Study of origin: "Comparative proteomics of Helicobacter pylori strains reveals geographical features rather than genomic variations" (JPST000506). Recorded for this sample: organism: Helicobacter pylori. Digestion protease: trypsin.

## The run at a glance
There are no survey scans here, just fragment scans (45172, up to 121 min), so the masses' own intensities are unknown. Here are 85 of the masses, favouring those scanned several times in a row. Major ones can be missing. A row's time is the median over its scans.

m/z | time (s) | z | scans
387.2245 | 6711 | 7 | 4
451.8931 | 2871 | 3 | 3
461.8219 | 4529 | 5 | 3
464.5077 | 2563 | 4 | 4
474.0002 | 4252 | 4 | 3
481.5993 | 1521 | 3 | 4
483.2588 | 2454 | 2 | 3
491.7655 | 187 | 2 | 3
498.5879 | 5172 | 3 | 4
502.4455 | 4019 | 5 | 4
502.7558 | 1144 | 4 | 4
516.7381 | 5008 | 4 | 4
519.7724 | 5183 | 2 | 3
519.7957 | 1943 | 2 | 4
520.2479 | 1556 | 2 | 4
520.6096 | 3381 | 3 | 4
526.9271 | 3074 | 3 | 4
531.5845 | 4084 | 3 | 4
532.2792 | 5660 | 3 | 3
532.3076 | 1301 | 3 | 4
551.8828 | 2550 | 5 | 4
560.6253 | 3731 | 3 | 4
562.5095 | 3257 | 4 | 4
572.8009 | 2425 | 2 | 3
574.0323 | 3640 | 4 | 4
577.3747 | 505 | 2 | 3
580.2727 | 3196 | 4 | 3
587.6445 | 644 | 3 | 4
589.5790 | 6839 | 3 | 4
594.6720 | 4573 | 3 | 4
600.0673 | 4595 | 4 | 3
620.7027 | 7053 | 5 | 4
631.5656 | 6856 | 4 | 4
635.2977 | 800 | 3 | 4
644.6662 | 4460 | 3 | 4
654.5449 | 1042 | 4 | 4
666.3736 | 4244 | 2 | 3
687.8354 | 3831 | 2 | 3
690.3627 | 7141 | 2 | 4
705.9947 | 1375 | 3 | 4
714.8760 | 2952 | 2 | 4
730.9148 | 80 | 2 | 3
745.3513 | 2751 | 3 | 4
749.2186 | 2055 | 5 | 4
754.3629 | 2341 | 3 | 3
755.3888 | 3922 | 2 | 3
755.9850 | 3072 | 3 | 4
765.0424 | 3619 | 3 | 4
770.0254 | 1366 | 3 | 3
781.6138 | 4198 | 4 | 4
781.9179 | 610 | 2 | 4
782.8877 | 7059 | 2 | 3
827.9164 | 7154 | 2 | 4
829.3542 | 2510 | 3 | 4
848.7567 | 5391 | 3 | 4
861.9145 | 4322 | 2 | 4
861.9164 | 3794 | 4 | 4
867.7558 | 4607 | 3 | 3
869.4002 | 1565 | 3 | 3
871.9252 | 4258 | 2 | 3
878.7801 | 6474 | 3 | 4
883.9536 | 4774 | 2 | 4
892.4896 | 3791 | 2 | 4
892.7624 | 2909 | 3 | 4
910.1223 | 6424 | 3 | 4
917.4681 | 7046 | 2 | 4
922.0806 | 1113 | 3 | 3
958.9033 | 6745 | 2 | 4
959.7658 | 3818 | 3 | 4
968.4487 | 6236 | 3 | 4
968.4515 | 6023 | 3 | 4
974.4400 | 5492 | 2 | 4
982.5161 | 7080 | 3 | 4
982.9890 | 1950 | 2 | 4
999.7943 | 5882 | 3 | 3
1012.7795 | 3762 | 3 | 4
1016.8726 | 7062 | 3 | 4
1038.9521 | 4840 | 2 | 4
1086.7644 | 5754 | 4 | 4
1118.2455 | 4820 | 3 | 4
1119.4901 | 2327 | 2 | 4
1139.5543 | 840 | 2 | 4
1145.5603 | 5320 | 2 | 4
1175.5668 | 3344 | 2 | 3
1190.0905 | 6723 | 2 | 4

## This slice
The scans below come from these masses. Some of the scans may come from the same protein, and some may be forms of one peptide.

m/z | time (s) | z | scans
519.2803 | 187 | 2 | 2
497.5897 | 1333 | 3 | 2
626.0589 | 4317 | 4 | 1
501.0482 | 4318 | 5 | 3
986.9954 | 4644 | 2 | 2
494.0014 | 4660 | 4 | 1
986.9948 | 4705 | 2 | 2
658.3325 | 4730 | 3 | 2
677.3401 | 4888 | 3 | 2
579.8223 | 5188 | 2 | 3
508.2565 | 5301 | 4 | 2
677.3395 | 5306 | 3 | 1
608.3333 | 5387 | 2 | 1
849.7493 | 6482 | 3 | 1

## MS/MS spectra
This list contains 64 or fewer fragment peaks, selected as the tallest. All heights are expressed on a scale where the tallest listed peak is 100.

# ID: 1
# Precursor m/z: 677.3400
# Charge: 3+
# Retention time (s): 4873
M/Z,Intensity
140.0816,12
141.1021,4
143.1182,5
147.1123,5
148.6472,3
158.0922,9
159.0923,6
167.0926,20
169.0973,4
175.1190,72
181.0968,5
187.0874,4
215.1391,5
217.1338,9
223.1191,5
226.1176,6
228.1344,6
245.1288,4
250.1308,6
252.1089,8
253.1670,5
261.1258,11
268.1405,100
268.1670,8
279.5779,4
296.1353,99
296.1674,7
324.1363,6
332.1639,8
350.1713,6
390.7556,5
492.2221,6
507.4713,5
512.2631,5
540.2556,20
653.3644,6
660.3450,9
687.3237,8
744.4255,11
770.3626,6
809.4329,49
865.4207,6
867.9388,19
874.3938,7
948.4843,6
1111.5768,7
Identified fragments: y1 +R at 175.1190 | y6 at 809.4329 | y13(2+) at 867.9388 | b2 +[+57.0215]-HT at 296.1353 | b4 +PF at 540.2556 | b5 +F at 687.3237 | y1-NH3 at 158.0922 | y8-NH3 at 1111.5768 | b6-H2O at 770.3626 | a1 at 167.0926 | a2 at 268.1405 | a4 at 512.2631 | int(PF-CO) at 217.1338 | int(PQ) at 226.1176 | int(PF) at 245.1288
Peptide matches:
1. [+57.0215]-HTPFFTNYRPQFYVR (0.25)
2. H[+57.0215]TPFFTNYRPQFYVR (0.15)
Positional isomers that this scan does not fully resolve.

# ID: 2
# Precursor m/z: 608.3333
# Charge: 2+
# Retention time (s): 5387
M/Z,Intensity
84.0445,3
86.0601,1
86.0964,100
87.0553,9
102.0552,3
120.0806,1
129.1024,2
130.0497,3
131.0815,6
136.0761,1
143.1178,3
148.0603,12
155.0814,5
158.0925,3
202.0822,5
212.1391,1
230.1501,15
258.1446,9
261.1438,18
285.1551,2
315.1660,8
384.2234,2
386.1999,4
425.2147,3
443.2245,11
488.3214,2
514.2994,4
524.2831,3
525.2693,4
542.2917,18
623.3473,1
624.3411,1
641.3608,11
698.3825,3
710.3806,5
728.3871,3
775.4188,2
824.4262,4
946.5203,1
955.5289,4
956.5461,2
Identified fragments: y1 +E at 148.0603 | y2 +I at 261.1438 | b2 +[+57.0215]-TV at 258.1446 | b3 +G at 315.1660 | b4 +A at 386.1999 | b5 +G at 443.2245 | b6 +V at 542.2917 | b7 +V at 641.3608 | b8 +S at 728.3871 | y1-H2O at 130.0497 | b5-H2O at 425.2147 | b6-H2O at 524.2831 | b7-H2O at 623.3473 | b8-H2O at 710.3806 | b9-H2O at 824.4262 | a1 at 131.0815 | a2 at 230.1501 | a6 at 514.2994 | int(SN) at 202.0822 | int(VGAG) at 285.1551 | E-H2O immonium at 84.0445 | L/I immonium at 86.0964 | N immonium at 87.0553 | E immonium at 102.0552
Peptide matches:
1. [+57.0215]-TVGAGVVSNIIE (0.50)

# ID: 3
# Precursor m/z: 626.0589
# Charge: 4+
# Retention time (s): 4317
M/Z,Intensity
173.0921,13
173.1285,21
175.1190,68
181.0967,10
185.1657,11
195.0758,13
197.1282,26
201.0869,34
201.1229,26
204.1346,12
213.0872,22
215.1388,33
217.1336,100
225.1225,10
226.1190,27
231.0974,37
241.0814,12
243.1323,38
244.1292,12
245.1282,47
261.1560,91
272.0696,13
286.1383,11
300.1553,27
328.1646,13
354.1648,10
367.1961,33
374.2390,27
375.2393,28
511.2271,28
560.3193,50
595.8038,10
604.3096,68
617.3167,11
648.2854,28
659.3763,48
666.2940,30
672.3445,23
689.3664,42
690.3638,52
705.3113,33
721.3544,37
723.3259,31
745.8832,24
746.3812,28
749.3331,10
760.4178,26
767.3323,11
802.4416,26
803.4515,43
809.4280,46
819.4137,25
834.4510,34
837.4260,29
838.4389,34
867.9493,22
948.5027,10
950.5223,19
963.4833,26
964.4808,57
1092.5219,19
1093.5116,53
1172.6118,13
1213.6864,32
Identified fragments: y1 +R at 175.1190 | y6 at 809.4280 | y10(2+) at 672.3445 | y11(2+) +F at 745.8832 | y12(2+) +F at 819.4137 | b6 at 666.2940 | y7-NH3 at 948.5027 | b2-H2O at 241.0814 | b5-H2O at 511.2271 | b6-H2O at 648.2854 | b7-H2O at 749.3331 | a2 at 231.0974 | y11(2+) M+1 at 746.3812
Peptide matches:
1. EEGGRHTPFFTNYRPQFYVR (0.90)

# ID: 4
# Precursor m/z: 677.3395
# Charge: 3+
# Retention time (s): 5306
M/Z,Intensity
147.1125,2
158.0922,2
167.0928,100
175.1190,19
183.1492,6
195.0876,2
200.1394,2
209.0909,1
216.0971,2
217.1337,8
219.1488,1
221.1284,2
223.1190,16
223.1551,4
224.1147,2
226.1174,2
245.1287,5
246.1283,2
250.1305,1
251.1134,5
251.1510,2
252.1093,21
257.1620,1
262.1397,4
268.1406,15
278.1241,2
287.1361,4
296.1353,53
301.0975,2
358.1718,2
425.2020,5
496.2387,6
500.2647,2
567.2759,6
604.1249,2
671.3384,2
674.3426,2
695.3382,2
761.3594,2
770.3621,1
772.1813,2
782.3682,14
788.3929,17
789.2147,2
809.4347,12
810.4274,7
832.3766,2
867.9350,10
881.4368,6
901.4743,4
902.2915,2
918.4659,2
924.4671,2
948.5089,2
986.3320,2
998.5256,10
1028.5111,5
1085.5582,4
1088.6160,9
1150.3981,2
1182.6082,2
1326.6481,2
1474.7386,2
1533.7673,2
Identified fragments: y1 +R at 175.1190 | y6 at 809.4347 | y13(2+) at 867.9350 | y14(2+) +T at 918.4659 | b2 +H[+57.0215]T at 296.1353 | y1-NH3 at 158.0922 | y2-NH3 at 257.1620 | y7-NH3 at 948.5089 | y10-NH3 at 1326.6481 | b2-H2O at 278.1241 | b6-H2O at 770.3621 | a1 at 167.0928 | a2 at 268.1406 | p-H2O(3+) at 671.3384 | int(TN) at 216.0971 | int(PF-CO) at 217.1337 | int(PQ) at 226.1174 | int(PF) at 245.1287
Peptide matches:
1. H[+57.0215]TPFFTNYRPQFYVR (0.20)
2. [+57.0215]-HTPFFTNYRPQFYVR (0.20)
Positional isomers that this scan does not fully resolve.

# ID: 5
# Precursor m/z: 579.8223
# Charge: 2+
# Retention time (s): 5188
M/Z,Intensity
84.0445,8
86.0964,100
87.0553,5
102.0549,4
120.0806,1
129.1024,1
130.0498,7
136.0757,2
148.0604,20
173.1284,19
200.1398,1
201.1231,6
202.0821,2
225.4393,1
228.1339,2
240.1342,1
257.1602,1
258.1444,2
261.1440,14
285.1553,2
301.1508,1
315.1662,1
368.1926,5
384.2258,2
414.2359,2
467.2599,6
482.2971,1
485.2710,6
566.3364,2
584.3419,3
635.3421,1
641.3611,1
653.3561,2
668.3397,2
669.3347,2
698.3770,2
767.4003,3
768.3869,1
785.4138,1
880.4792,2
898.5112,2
Identified fragments: y1 +E at 148.0604 | y2 +I at 261.1440 | b2 +TV at 201.1231 | b3 +G at 258.1444 | b6 +AGV at 485.2710 | b7 +V at 584.3419 | b9 +SN at 785.4138 | y1-H2O at 130.0498 | b3-H2O at 240.1342 | b5-H2O at 368.1926 | b6-H2O at 467.2599 | b8-H2O at 653.3561 | b9-H2O at 767.4003 | b9-NH3 at 768.3869 | b10-H2O at 880.4792 | a2 at 173.1284 | int(NI-CO) at 200.1398 | int(SN) at 202.0821 | int(NI) at 228.1339 | int(VGAG) at 285.1553 | int(VSN) at 301.1508 | int(SNI) at 315.1662 | int(VSNI) at 414.2359 | E-H2O immonium at 84.0445 | L/I immonium at 86.0964 | N immonium at 87.0553 | E immonium at 102.0549
Peptide matches:
1. TVGAGVVSNIIE (0.99)

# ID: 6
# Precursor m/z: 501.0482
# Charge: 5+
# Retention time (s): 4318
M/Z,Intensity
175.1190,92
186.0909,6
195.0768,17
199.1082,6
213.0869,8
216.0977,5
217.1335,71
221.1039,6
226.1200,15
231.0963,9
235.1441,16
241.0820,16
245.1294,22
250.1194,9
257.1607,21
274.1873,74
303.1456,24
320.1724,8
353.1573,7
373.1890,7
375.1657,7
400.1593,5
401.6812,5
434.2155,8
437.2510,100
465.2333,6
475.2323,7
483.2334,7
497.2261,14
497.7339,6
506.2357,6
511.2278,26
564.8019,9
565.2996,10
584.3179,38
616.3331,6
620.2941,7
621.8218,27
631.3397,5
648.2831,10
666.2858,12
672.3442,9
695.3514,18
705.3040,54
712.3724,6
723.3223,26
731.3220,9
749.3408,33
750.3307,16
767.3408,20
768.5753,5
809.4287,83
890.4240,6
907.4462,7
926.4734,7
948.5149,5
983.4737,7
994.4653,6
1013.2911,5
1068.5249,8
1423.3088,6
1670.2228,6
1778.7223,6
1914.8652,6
The same neutral mass as scan 3, in a different charge state and at about the same time. The peaks in common include scan 3's y1, y6 and y10(2+).
Identified fragments: y1 +R at 175.1190 | y2 +V at 274.1873 | y3 +Y at 437.2510 | y4 +F at 584.3179 | y5 +Q at 712.3724 | y6 +P at 809.4287 | y8(2+) +YR at 564.8019 | y9(2+) +N at 621.8218 | y10(2+) +T at 672.3442 | b7 at 767.3408 | b9(2+) +PF at 506.2357 | y2-NH3 at 257.1607 | y5-NH3 at 695.3514 | b2-H2O at 241.0820 | b5-H2O at 511.2278 | b6-H2O at 648.2831 | b7-H2O(2+) at 375.1657 | b9-H2O(2+) at 497.2261 | a2 at 231.0963 | int(TP) at 199.1082 | int(TN) at 216.0977 | int(PF-CO) at 217.1335 | int(PQ) at 226.1200 | int(PF) at 245.1294 | int(YR) at 320.1724 | int(PQF) at 373.1890 | int(NYR) at 434.2155 | int(HTPF) at 483.2334 | y8(2+) M+1 at 565.2996
Peptide matches:
1. EEGGRHTPFFTNYRPQFYVR (0.99)

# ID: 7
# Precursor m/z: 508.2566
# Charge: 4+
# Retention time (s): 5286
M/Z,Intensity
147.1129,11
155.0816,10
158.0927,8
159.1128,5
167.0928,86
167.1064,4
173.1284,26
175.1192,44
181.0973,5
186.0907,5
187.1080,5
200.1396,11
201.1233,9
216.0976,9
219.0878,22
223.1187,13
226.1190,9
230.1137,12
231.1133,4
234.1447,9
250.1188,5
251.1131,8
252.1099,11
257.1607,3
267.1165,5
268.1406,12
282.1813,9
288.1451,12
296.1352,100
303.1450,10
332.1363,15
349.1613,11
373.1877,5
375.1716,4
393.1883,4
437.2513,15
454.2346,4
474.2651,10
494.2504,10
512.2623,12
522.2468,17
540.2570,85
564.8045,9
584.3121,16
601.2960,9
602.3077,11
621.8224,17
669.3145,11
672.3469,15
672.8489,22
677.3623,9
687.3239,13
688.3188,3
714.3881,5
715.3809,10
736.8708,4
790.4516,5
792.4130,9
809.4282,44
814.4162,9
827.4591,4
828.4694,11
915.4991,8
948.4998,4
Against scan 6, the neutral mass is about 471.21 Da lighter. Recurring here: scan 6's y1, y3, y6, y8(2+), y9(2+) and y10(2+). Shifted by that mass: scan 6's b7 to 296.1352 (b2 here).
Identified fragments: y1 +R at 175.1192 | y3 +YV at 437.2513 | y6 +PQF at 809.4282 | y8(2+) +YR at 564.8045 | y9(2+) +N at 621.8224 | y10(2+) +T at 672.3469 | b2 +[+57.0215]-HT at 296.1352 | b3 +P at 393.1883 | b4 +F at 540.2570 | b5 +F at 687.3239 | y1-NH3 at 158.0927 | y2-NH3 at 257.1607 | y7-NH3 at 948.4998 | y11-H2O(2+) at 736.8708 | b4-H2O at 522.2468 | b5-H2O at 669.3145 | a1 at 167.0928 | a2 at 268.1406 | a4 at 512.2623 | int(TN) at 216.0976 | int(PQ) at 226.1190 | int(PQF) at 373.1877 | y10(2+) M+1 at 672.8489
Peptide matches:
1. [+57.0215]-HTPFFTNYRPQFYVR (0.65)
2. H[+57.0215]TPFFTNYRPQFYVR (0.10)
Positional isomers that this scan does not fully resolve.

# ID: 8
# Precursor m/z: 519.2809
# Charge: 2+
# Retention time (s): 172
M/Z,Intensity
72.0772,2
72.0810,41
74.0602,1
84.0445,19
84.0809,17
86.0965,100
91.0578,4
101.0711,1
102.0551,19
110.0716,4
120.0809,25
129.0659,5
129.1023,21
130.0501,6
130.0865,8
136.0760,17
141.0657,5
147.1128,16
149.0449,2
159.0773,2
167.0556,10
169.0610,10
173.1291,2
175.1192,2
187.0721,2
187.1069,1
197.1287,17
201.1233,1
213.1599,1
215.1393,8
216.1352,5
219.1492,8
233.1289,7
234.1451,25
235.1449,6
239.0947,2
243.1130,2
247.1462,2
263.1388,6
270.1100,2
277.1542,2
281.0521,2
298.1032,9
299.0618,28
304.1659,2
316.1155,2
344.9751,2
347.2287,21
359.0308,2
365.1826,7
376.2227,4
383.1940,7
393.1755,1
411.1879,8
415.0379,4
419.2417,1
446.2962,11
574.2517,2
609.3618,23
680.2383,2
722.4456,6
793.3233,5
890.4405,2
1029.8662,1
Identified fragments: y1 +K at 147.1128 | y2 +S at 234.1451 | y3 +L at 347.2287 | y4 +V at 446.2962 | y5 +Y at 609.3618 | y6 +I at 722.4456 | b2 +EG at 187.0721 | b3 +E at 316.1155 | y1-H2O at 129.1023 | y1-NH3 at 130.0865 | y2-H2O at 216.1352 | y4-NH3(2+) at 215.1393 | b2-H2O at 169.0610 | b3-H2O at 298.1032 | b4-H2O at 411.1879 | b5-H2O at 574.2517 | a1 at 102.0551 | a2 at 159.0773 | int(LS-CO) at 173.1291 | int(LS) at 201.1233 | int(VL) at 213.1599 | int(YV-CO) at 235.1449 | int(YV) at 263.1388 | int(IY) at 277.1542 | int(IYV) at 376.2227 | V immonium at 72.0810 | E-H2O immonium at 84.0445 | K-NH3 immonium at 84.0809 | L/I immonium at 86.0965 | Y immonium at 136.0760
Peptide matches:
1. EGEIYVLSK (0.99)

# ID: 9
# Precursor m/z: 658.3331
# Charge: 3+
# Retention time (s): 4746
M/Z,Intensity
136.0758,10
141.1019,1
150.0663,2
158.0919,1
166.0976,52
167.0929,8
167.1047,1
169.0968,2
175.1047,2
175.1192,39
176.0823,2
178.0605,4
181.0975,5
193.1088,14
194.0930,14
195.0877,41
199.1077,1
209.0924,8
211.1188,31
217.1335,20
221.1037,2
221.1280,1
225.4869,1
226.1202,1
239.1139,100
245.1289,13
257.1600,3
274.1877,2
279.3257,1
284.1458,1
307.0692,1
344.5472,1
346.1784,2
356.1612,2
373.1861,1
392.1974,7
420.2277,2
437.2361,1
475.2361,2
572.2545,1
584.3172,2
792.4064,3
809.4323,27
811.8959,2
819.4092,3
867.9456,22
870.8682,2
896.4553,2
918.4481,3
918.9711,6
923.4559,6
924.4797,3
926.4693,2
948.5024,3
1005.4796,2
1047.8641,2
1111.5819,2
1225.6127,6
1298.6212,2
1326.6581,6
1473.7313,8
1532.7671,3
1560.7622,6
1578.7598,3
Against scan 6, this peptide measures about 528.23 Da lighter. The peaks in common include that scan's y1, y2, y4 and y6. Shifted by that mass: scan 6's b7 to 239.1139 (b2 here).
Identified fragments: y1 +R at 175.1192 | y2 +V at 274.1877 | y4 +FY at 584.3172 | y6 +PQ at 809.4323 | y12(2+) at 819.4092 | y13(2+) +P at 867.9456 | b2 +HT at 239.1139 | y1-NH3 at 158.0919 | y2-NH3 at 257.1600 | y3-NH3 at 420.2277 | y4-NH3(2+) at 284.1458 | y6-NH3 at 792.4064 | y7-NH3 at 948.5024 | y8-NH3 at 1111.5819 | y9-NH3 at 1225.6127 | y10-NH3 at 1326.6581 | y11-NH3 at 1473.7313 | b2-H2O at 221.1037 | a2 at 211.1188 | int(TP-H2O) at 181.0975 | int(TP) at 199.1077 | int(PF-CO) at 217.1335 | int(PQ) at 226.1202 | int(PF) at 245.1289 | int(TPF) at 346.1784 | int(PQF) at 373.1861 | int(PFF) at 392.1974 | Y immonium at 136.0758
Peptide matches:
1. HTPFFTNYRPQFYVR (0.99)

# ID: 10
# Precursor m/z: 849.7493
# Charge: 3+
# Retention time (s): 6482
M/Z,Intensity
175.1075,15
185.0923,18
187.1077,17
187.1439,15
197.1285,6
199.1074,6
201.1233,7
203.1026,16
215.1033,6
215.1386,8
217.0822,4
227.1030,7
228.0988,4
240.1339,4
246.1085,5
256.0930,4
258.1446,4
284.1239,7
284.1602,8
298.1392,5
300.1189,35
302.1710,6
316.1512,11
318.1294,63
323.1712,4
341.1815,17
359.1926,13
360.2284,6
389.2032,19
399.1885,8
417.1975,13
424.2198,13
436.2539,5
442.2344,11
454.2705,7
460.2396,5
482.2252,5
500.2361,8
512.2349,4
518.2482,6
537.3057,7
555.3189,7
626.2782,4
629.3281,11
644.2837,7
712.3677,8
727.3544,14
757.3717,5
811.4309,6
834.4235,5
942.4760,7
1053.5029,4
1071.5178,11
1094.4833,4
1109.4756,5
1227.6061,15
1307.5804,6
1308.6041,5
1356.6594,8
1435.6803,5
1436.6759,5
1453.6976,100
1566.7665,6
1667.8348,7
Identified fragments: nothing assigned
Peptide matches: no confident match

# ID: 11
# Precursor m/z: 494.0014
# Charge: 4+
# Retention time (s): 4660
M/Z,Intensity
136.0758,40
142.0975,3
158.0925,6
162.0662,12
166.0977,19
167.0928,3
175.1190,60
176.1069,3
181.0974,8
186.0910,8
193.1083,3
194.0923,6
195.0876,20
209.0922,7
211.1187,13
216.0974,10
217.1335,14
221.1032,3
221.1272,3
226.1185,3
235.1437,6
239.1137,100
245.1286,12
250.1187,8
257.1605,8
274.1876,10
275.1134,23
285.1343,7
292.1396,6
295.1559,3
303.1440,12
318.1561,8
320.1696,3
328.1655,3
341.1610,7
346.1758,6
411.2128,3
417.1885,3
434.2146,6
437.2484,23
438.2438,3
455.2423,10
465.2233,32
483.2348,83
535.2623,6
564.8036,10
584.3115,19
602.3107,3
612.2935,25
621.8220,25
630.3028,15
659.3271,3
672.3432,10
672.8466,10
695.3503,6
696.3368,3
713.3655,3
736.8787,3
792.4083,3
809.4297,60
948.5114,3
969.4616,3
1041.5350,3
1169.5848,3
Same neutral mass as scan 9, in a different charge state. Shared peaks include that scan's b2, y1, y2 and y6.
Identified fragments: y1 +R at 175.1190 | y2 +V at 274.1876 | y3 +Y at 437.2484 | y6 +PQF at 809.4297 | y8(2+) +YR at 564.8036 | y9(2+) +N at 621.8220 | y10(2+) +T at 672.3432 | b2 +HT at 239.1137 | b4 +PF at 483.2348 | b5 +F at 630.3028 | y1-NH3 at 158.0925 | y2-NH3 at 257.1605 | y6-NH3 at 792.4083 | y7-NH3 at 948.5114 | y11-H2O(2+) at 736.8787 | b2-H2O at 221.1032 | b3-H2O at 318.1561 | b4-H2O at 465.2233 | b5-H2O at 612.2935 | a2 at 211.1187 | a4 at 455.2423 | a5 at 602.3107 | int(TN) at 216.0974 | int(PF-CO) at 217.1335 | int(PQ) at 226.1185 | int(PF) at 245.1286 | int(YR) at 320.1696 | int(TPF-H2O) at 328.1655 | int(TPF) at 346.1758 | int(NYR) at 434.2146 | int(TNYR) at 535.2623 | Y immonium at 136.0758 | y10(2+) M+1 at 672.8466
Peptide matches:
1. HTPFFTNYRPQFYVR (0.99)

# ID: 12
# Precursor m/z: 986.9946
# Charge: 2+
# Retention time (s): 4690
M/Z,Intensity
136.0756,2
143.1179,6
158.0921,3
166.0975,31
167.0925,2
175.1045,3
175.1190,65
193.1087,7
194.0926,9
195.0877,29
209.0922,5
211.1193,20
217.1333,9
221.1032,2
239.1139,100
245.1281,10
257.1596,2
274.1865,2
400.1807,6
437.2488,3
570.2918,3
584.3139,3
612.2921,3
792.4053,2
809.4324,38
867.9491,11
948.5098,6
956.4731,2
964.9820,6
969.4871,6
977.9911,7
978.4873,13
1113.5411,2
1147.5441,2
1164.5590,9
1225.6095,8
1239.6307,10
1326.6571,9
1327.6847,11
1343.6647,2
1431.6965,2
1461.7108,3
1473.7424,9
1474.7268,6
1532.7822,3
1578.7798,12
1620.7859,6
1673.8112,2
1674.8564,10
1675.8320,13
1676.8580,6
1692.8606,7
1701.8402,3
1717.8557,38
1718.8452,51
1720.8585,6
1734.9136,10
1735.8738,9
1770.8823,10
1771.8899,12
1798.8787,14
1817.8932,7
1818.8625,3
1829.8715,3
The same neutral mass as scan 11, at another charge and at about the same time. The peaks in common include scan 11's b2, y1, y2, y3 and y6.
Identified fragments: y1 +R at 175.1190 | y2 +V at 274.1865 | y3 +Y at 437.2488 | y4 +F at 584.3139 | y6 +PQ at 809.4324 | y10 at 1343.6647 | y13(2+) +PFF at 867.9491 | b2 +HT at 239.1139 | b9 at 1164.5590 | b14 at 1798.8787 | y1-NH3 at 158.0921 | y2-NH3 at 257.1596 | y6-NH3 at 792.4053 | y7-NH3 at 948.5098 | y9-NH3 at 1225.6095 | y10-NH3 at 1326.6571 | y11-NH3 at 1473.7424 | y12-NH3 at 1620.7859 | y13-NH3 at 1717.8557 | y14-H2O at 1817.8932 | y14-NH3 at 1818.8625 | b2-H2O at 221.1032 | b5-H2O at 612.2921 | b9-NH3 at 1147.5441 | a2 at 211.1193 | a14 at 1770.8823 | p-H2O(2+) at 977.9911 | p-NH3(2+) at 978.4873 | int(PF-CO) at 217.1333 | int(PF) at 245.1281 | Y immonium at 136.0756 | y13-NH3 M+1 at 1718.8452 | a14 M+1 at 1771.8899
Peptide matches:
1. HTPFFTNYRPQFYVR (0.99)

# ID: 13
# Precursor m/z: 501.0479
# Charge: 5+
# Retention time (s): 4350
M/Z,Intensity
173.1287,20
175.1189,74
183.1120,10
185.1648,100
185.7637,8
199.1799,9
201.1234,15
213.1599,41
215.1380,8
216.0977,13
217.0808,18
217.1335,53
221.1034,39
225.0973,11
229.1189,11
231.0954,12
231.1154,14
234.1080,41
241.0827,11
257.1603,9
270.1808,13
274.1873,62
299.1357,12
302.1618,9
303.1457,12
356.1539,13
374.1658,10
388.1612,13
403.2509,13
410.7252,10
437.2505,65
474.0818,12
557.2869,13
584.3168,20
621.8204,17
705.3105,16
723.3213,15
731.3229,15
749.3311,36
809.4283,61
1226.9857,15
The same precursor as scan 6. Shared peaks include scan 6's y1, y2, y3, y4, y6 and y9(2+).
Identified fragments: y1 +R at 175.1189 | y2 +V at 274.1873 | y3 +Y at 437.2505 | y4 +F at 584.3168 | y6 +PQ at 809.4283 | y9(2+) +NYR at 621.8204 | y2-NH3 at 257.1603 | b2-H2O at 241.0827 | b7-H2O at 749.3311 | a2 at 231.0954
Peptide matches:
1. EEGGRHTPFFTNYRPQFYVR (0.90)

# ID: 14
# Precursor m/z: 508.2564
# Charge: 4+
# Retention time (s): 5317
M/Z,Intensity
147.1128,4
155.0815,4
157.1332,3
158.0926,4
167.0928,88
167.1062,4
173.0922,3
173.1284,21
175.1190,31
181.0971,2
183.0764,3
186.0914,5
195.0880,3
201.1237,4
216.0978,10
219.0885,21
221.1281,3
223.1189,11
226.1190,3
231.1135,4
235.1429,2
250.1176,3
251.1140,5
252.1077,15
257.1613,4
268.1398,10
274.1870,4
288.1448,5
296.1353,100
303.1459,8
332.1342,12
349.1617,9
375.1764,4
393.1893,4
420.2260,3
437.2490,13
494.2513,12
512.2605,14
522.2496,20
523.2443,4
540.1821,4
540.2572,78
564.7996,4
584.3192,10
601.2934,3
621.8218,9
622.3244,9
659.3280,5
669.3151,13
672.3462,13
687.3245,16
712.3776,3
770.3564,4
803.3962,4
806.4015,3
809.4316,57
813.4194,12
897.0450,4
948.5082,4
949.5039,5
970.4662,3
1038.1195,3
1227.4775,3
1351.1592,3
Against scan 9, this peptide measures about 57.02 Da heavier. Shared peaks include scan 9's y1, y2, y4 and y6. Moved by the same mass: scan 9's b2 to 296.1353.
Identified fragments: y1 +R at 175.1190 | y2 +V at 274.1870 | y3 +Y at 437.2490 | y4 +F at 584.3192 | y5 +Q at 712.3776 | y6 +P at 809.4316 | y8(2+) +YR at 564.7996 | y9(2+) +N at 621.8218 | y10(2+) +T at 672.3462 | b1 +[+57.0215]-H at 195.0880 | b2 +T at 296.1353 | b3 +P at 393.1893 | b4 +F at 540.2572 | b5 +F at 687.3245 | y1-NH3 at 158.0926 | y2-NH3 at 257.1613 | y3-NH3 at 420.2260 | y7-NH3 at 948.5082 | b3-H2O at 375.1764 | b4-H2O at 522.2496 | b5-H2O at 669.3151 | b6-H2O at 770.3564 | a1 at 167.0928 | a2 at 268.1398 | a4 at 512.2605 | a5 at 659.3280 | int(TN) at 216.0978 | int(PQ) at 226.1190 | y9(2+) M+1 at 622.3244 | y7-NH3 M+1 at 949.5039
Peptide matches:
1. [+57.0215]-HTPFFTNYRPQFYVR (0.80)
2. H[+57.0215]TPFFTNYRPQFYVR (0.10)
Positional isomers that this scan does not fully resolve.

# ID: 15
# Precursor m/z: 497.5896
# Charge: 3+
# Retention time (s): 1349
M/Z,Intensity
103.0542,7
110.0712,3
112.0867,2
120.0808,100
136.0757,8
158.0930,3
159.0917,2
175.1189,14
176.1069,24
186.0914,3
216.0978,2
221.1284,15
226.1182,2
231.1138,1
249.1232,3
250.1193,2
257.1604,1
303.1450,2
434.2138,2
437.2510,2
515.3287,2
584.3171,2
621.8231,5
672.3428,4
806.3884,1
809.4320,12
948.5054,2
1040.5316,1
Compared with scan 12, the neutral mass is about 482.23 Da lighter. The peaks in common include scan 12's y1, y3, y4 and y6.
Identified fragments: y1 +R at 175.1189 | y3 +YV at 437.2510 | y4 +F at 584.3171 | y6 +PQ at 809.4320 | y9(2+) +NYR at 621.8231 | y10(2+) +T at 672.3428 | b2 +FT at 249.1232 | y1-NH3 at 158.0930 | y2-NH3 at 257.1604 | y7-NH3 at 948.5054 | b2-H2O at 231.1138 | a2 at 221.1284 | int(TN) at 216.0978 | int(PQ) at 226.1182 | int(NYR) at 434.2138 | R-NH3 immonium at 112.0867 | F immonium at 120.0808 | Y immonium at 136.0757
Peptide matches:
1. FTNYRPQFYVR (0.99)

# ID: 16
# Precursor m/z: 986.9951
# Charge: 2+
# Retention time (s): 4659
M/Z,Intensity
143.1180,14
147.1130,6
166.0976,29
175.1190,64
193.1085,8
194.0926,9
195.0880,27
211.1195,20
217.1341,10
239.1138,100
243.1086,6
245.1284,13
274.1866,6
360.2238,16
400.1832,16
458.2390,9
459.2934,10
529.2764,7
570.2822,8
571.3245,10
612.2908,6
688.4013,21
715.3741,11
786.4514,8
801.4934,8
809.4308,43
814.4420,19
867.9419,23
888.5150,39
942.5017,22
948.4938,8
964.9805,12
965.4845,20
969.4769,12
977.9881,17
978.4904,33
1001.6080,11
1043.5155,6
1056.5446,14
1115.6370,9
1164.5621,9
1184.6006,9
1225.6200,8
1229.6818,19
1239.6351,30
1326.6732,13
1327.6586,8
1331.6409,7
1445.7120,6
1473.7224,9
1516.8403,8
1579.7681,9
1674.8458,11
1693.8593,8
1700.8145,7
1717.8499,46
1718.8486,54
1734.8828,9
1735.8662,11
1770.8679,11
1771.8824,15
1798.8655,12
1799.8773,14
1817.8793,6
The same neutral mass as scan 11, at another charge and at about the same time. Recurring here: scan 11's b2, y1, y2 and y6.
Identified fragments: y1 +R at 175.1190 | y2 +V at 274.1866 | y6 at 809.4308 | y13 at 1734.8828 | y13(2+) at 867.9419 | b2 +HT at 239.1138 | b9 at 1164.5621 | b14 at 1798.8655 | y9-NH3 at 1225.6200 | y10-NH3 at 1326.6732 | y11-NH3 at 1473.7224 | y13-NH3 at 1717.8499 | b5-H2O at 612.2908 | a2 at 211.1195 | a14 at 1770.8679 | p-H2O(2+) at 977.9881 | p-NH3(2+) at 978.4904 | int(PF-CO) at 217.1341 | int(PF) at 245.1284 | y13-NH3 M+1 at 1718.8486 | a14 M+1 at 1771.8824 | b14 M+1 at 1799.8773
Peptide matches:
1. HTPFFTNYRPQFYVR (0.90)

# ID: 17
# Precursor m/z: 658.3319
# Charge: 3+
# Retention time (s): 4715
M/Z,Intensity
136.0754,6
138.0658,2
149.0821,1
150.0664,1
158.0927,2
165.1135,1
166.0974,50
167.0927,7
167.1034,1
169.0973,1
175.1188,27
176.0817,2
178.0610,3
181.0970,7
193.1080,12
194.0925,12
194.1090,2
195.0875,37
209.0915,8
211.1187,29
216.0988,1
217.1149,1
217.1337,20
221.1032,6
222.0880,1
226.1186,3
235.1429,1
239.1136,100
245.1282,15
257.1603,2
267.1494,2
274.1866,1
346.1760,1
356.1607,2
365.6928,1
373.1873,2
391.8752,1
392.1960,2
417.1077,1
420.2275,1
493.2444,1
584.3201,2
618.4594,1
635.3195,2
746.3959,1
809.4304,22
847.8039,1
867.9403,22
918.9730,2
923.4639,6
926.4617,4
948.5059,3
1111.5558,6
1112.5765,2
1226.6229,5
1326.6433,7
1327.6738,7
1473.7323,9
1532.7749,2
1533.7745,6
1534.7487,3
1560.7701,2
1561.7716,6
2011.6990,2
The same neutral mass as scan 12, in a different charge state and at about the same time. Recurring here: that scan's b2, y1, y2, y4, y6 and y13(2+).
Identified fragments: y1 +R at 175.1188 | y2 +V at 274.1866 | y4 +FY at 584.3201 | y6 +PQ at 809.4304 | y13(2+) at 867.9403 | b2 +HT at 239.1136 | y1-NH3 at 158.0927 | y2-NH3 at 257.1603 | y3-NH3 at 420.2275 | y7-NH3 at 948.5059 | y11-NH3 at 1473.7323 | b2-H2O at 221.1032 | a2 at 211.1187 | int(TN) at 216.0988 | int(PF-CO) at 217.1337 | int(PQ) at 226.1186 | int(PF) at 245.1282 | int(TPF) at 346.1760 | int(PQF) at 373.1873 | int(PFF) at 392.1960 | int(TPFF) at 493.2444 | int(PQFYV) at 635.3195 | Y immonium at 136.0754
Peptide matches:
1. HTPFFTNYRPQFYVR (0.90)

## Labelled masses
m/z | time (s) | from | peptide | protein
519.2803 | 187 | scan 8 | EGEIYVLSK | tuf
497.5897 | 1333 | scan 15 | FTNYRPQFYVR | tuf
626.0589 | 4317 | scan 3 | EEGGRHTPFFTNYRPQFYVR | tuf
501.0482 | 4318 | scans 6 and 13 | EEGGRHTPFFTNYRPQFYVR | tuf
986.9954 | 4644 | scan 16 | HTPFFTNYRPQFYVR | tuf
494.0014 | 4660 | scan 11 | HTPFFTNYRPQFYVR | tuf
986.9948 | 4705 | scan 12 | HTPFFTNYRPQFYVR | tuf
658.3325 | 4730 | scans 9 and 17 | HTPFFTNYRPQFYVR | tuf
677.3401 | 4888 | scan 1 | [+57.0215]-HTPFFTNYRPQFYVR (only a guess) | tuf, if the peptide is right
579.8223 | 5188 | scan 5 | TVGAGVVSNIIE | tuf
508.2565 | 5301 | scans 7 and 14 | [+57.0215]-HTPFFTNYRPQFYVR (site uncertain) | tuf
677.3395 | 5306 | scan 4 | H[+57.0215]TPFFTNYRPQFYVR (only a guess) | tuf, if the peptide is right
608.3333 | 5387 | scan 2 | [+57.0215]-TVGAGVVSNIIE (uncertain) | tuf, if the peptide is right
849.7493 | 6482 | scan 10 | unknown | -

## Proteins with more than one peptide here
- Scans 3, 5, 6, 8, 9, 11, 12, 13, 14, 15, 16 and 17: 5 peptides of Elongation factor Tu (tuf, P56003). These scans cover residues 311-339 and 388-399 of its 399 residues. Scans 1, 2, 4 and 7 may belong here too.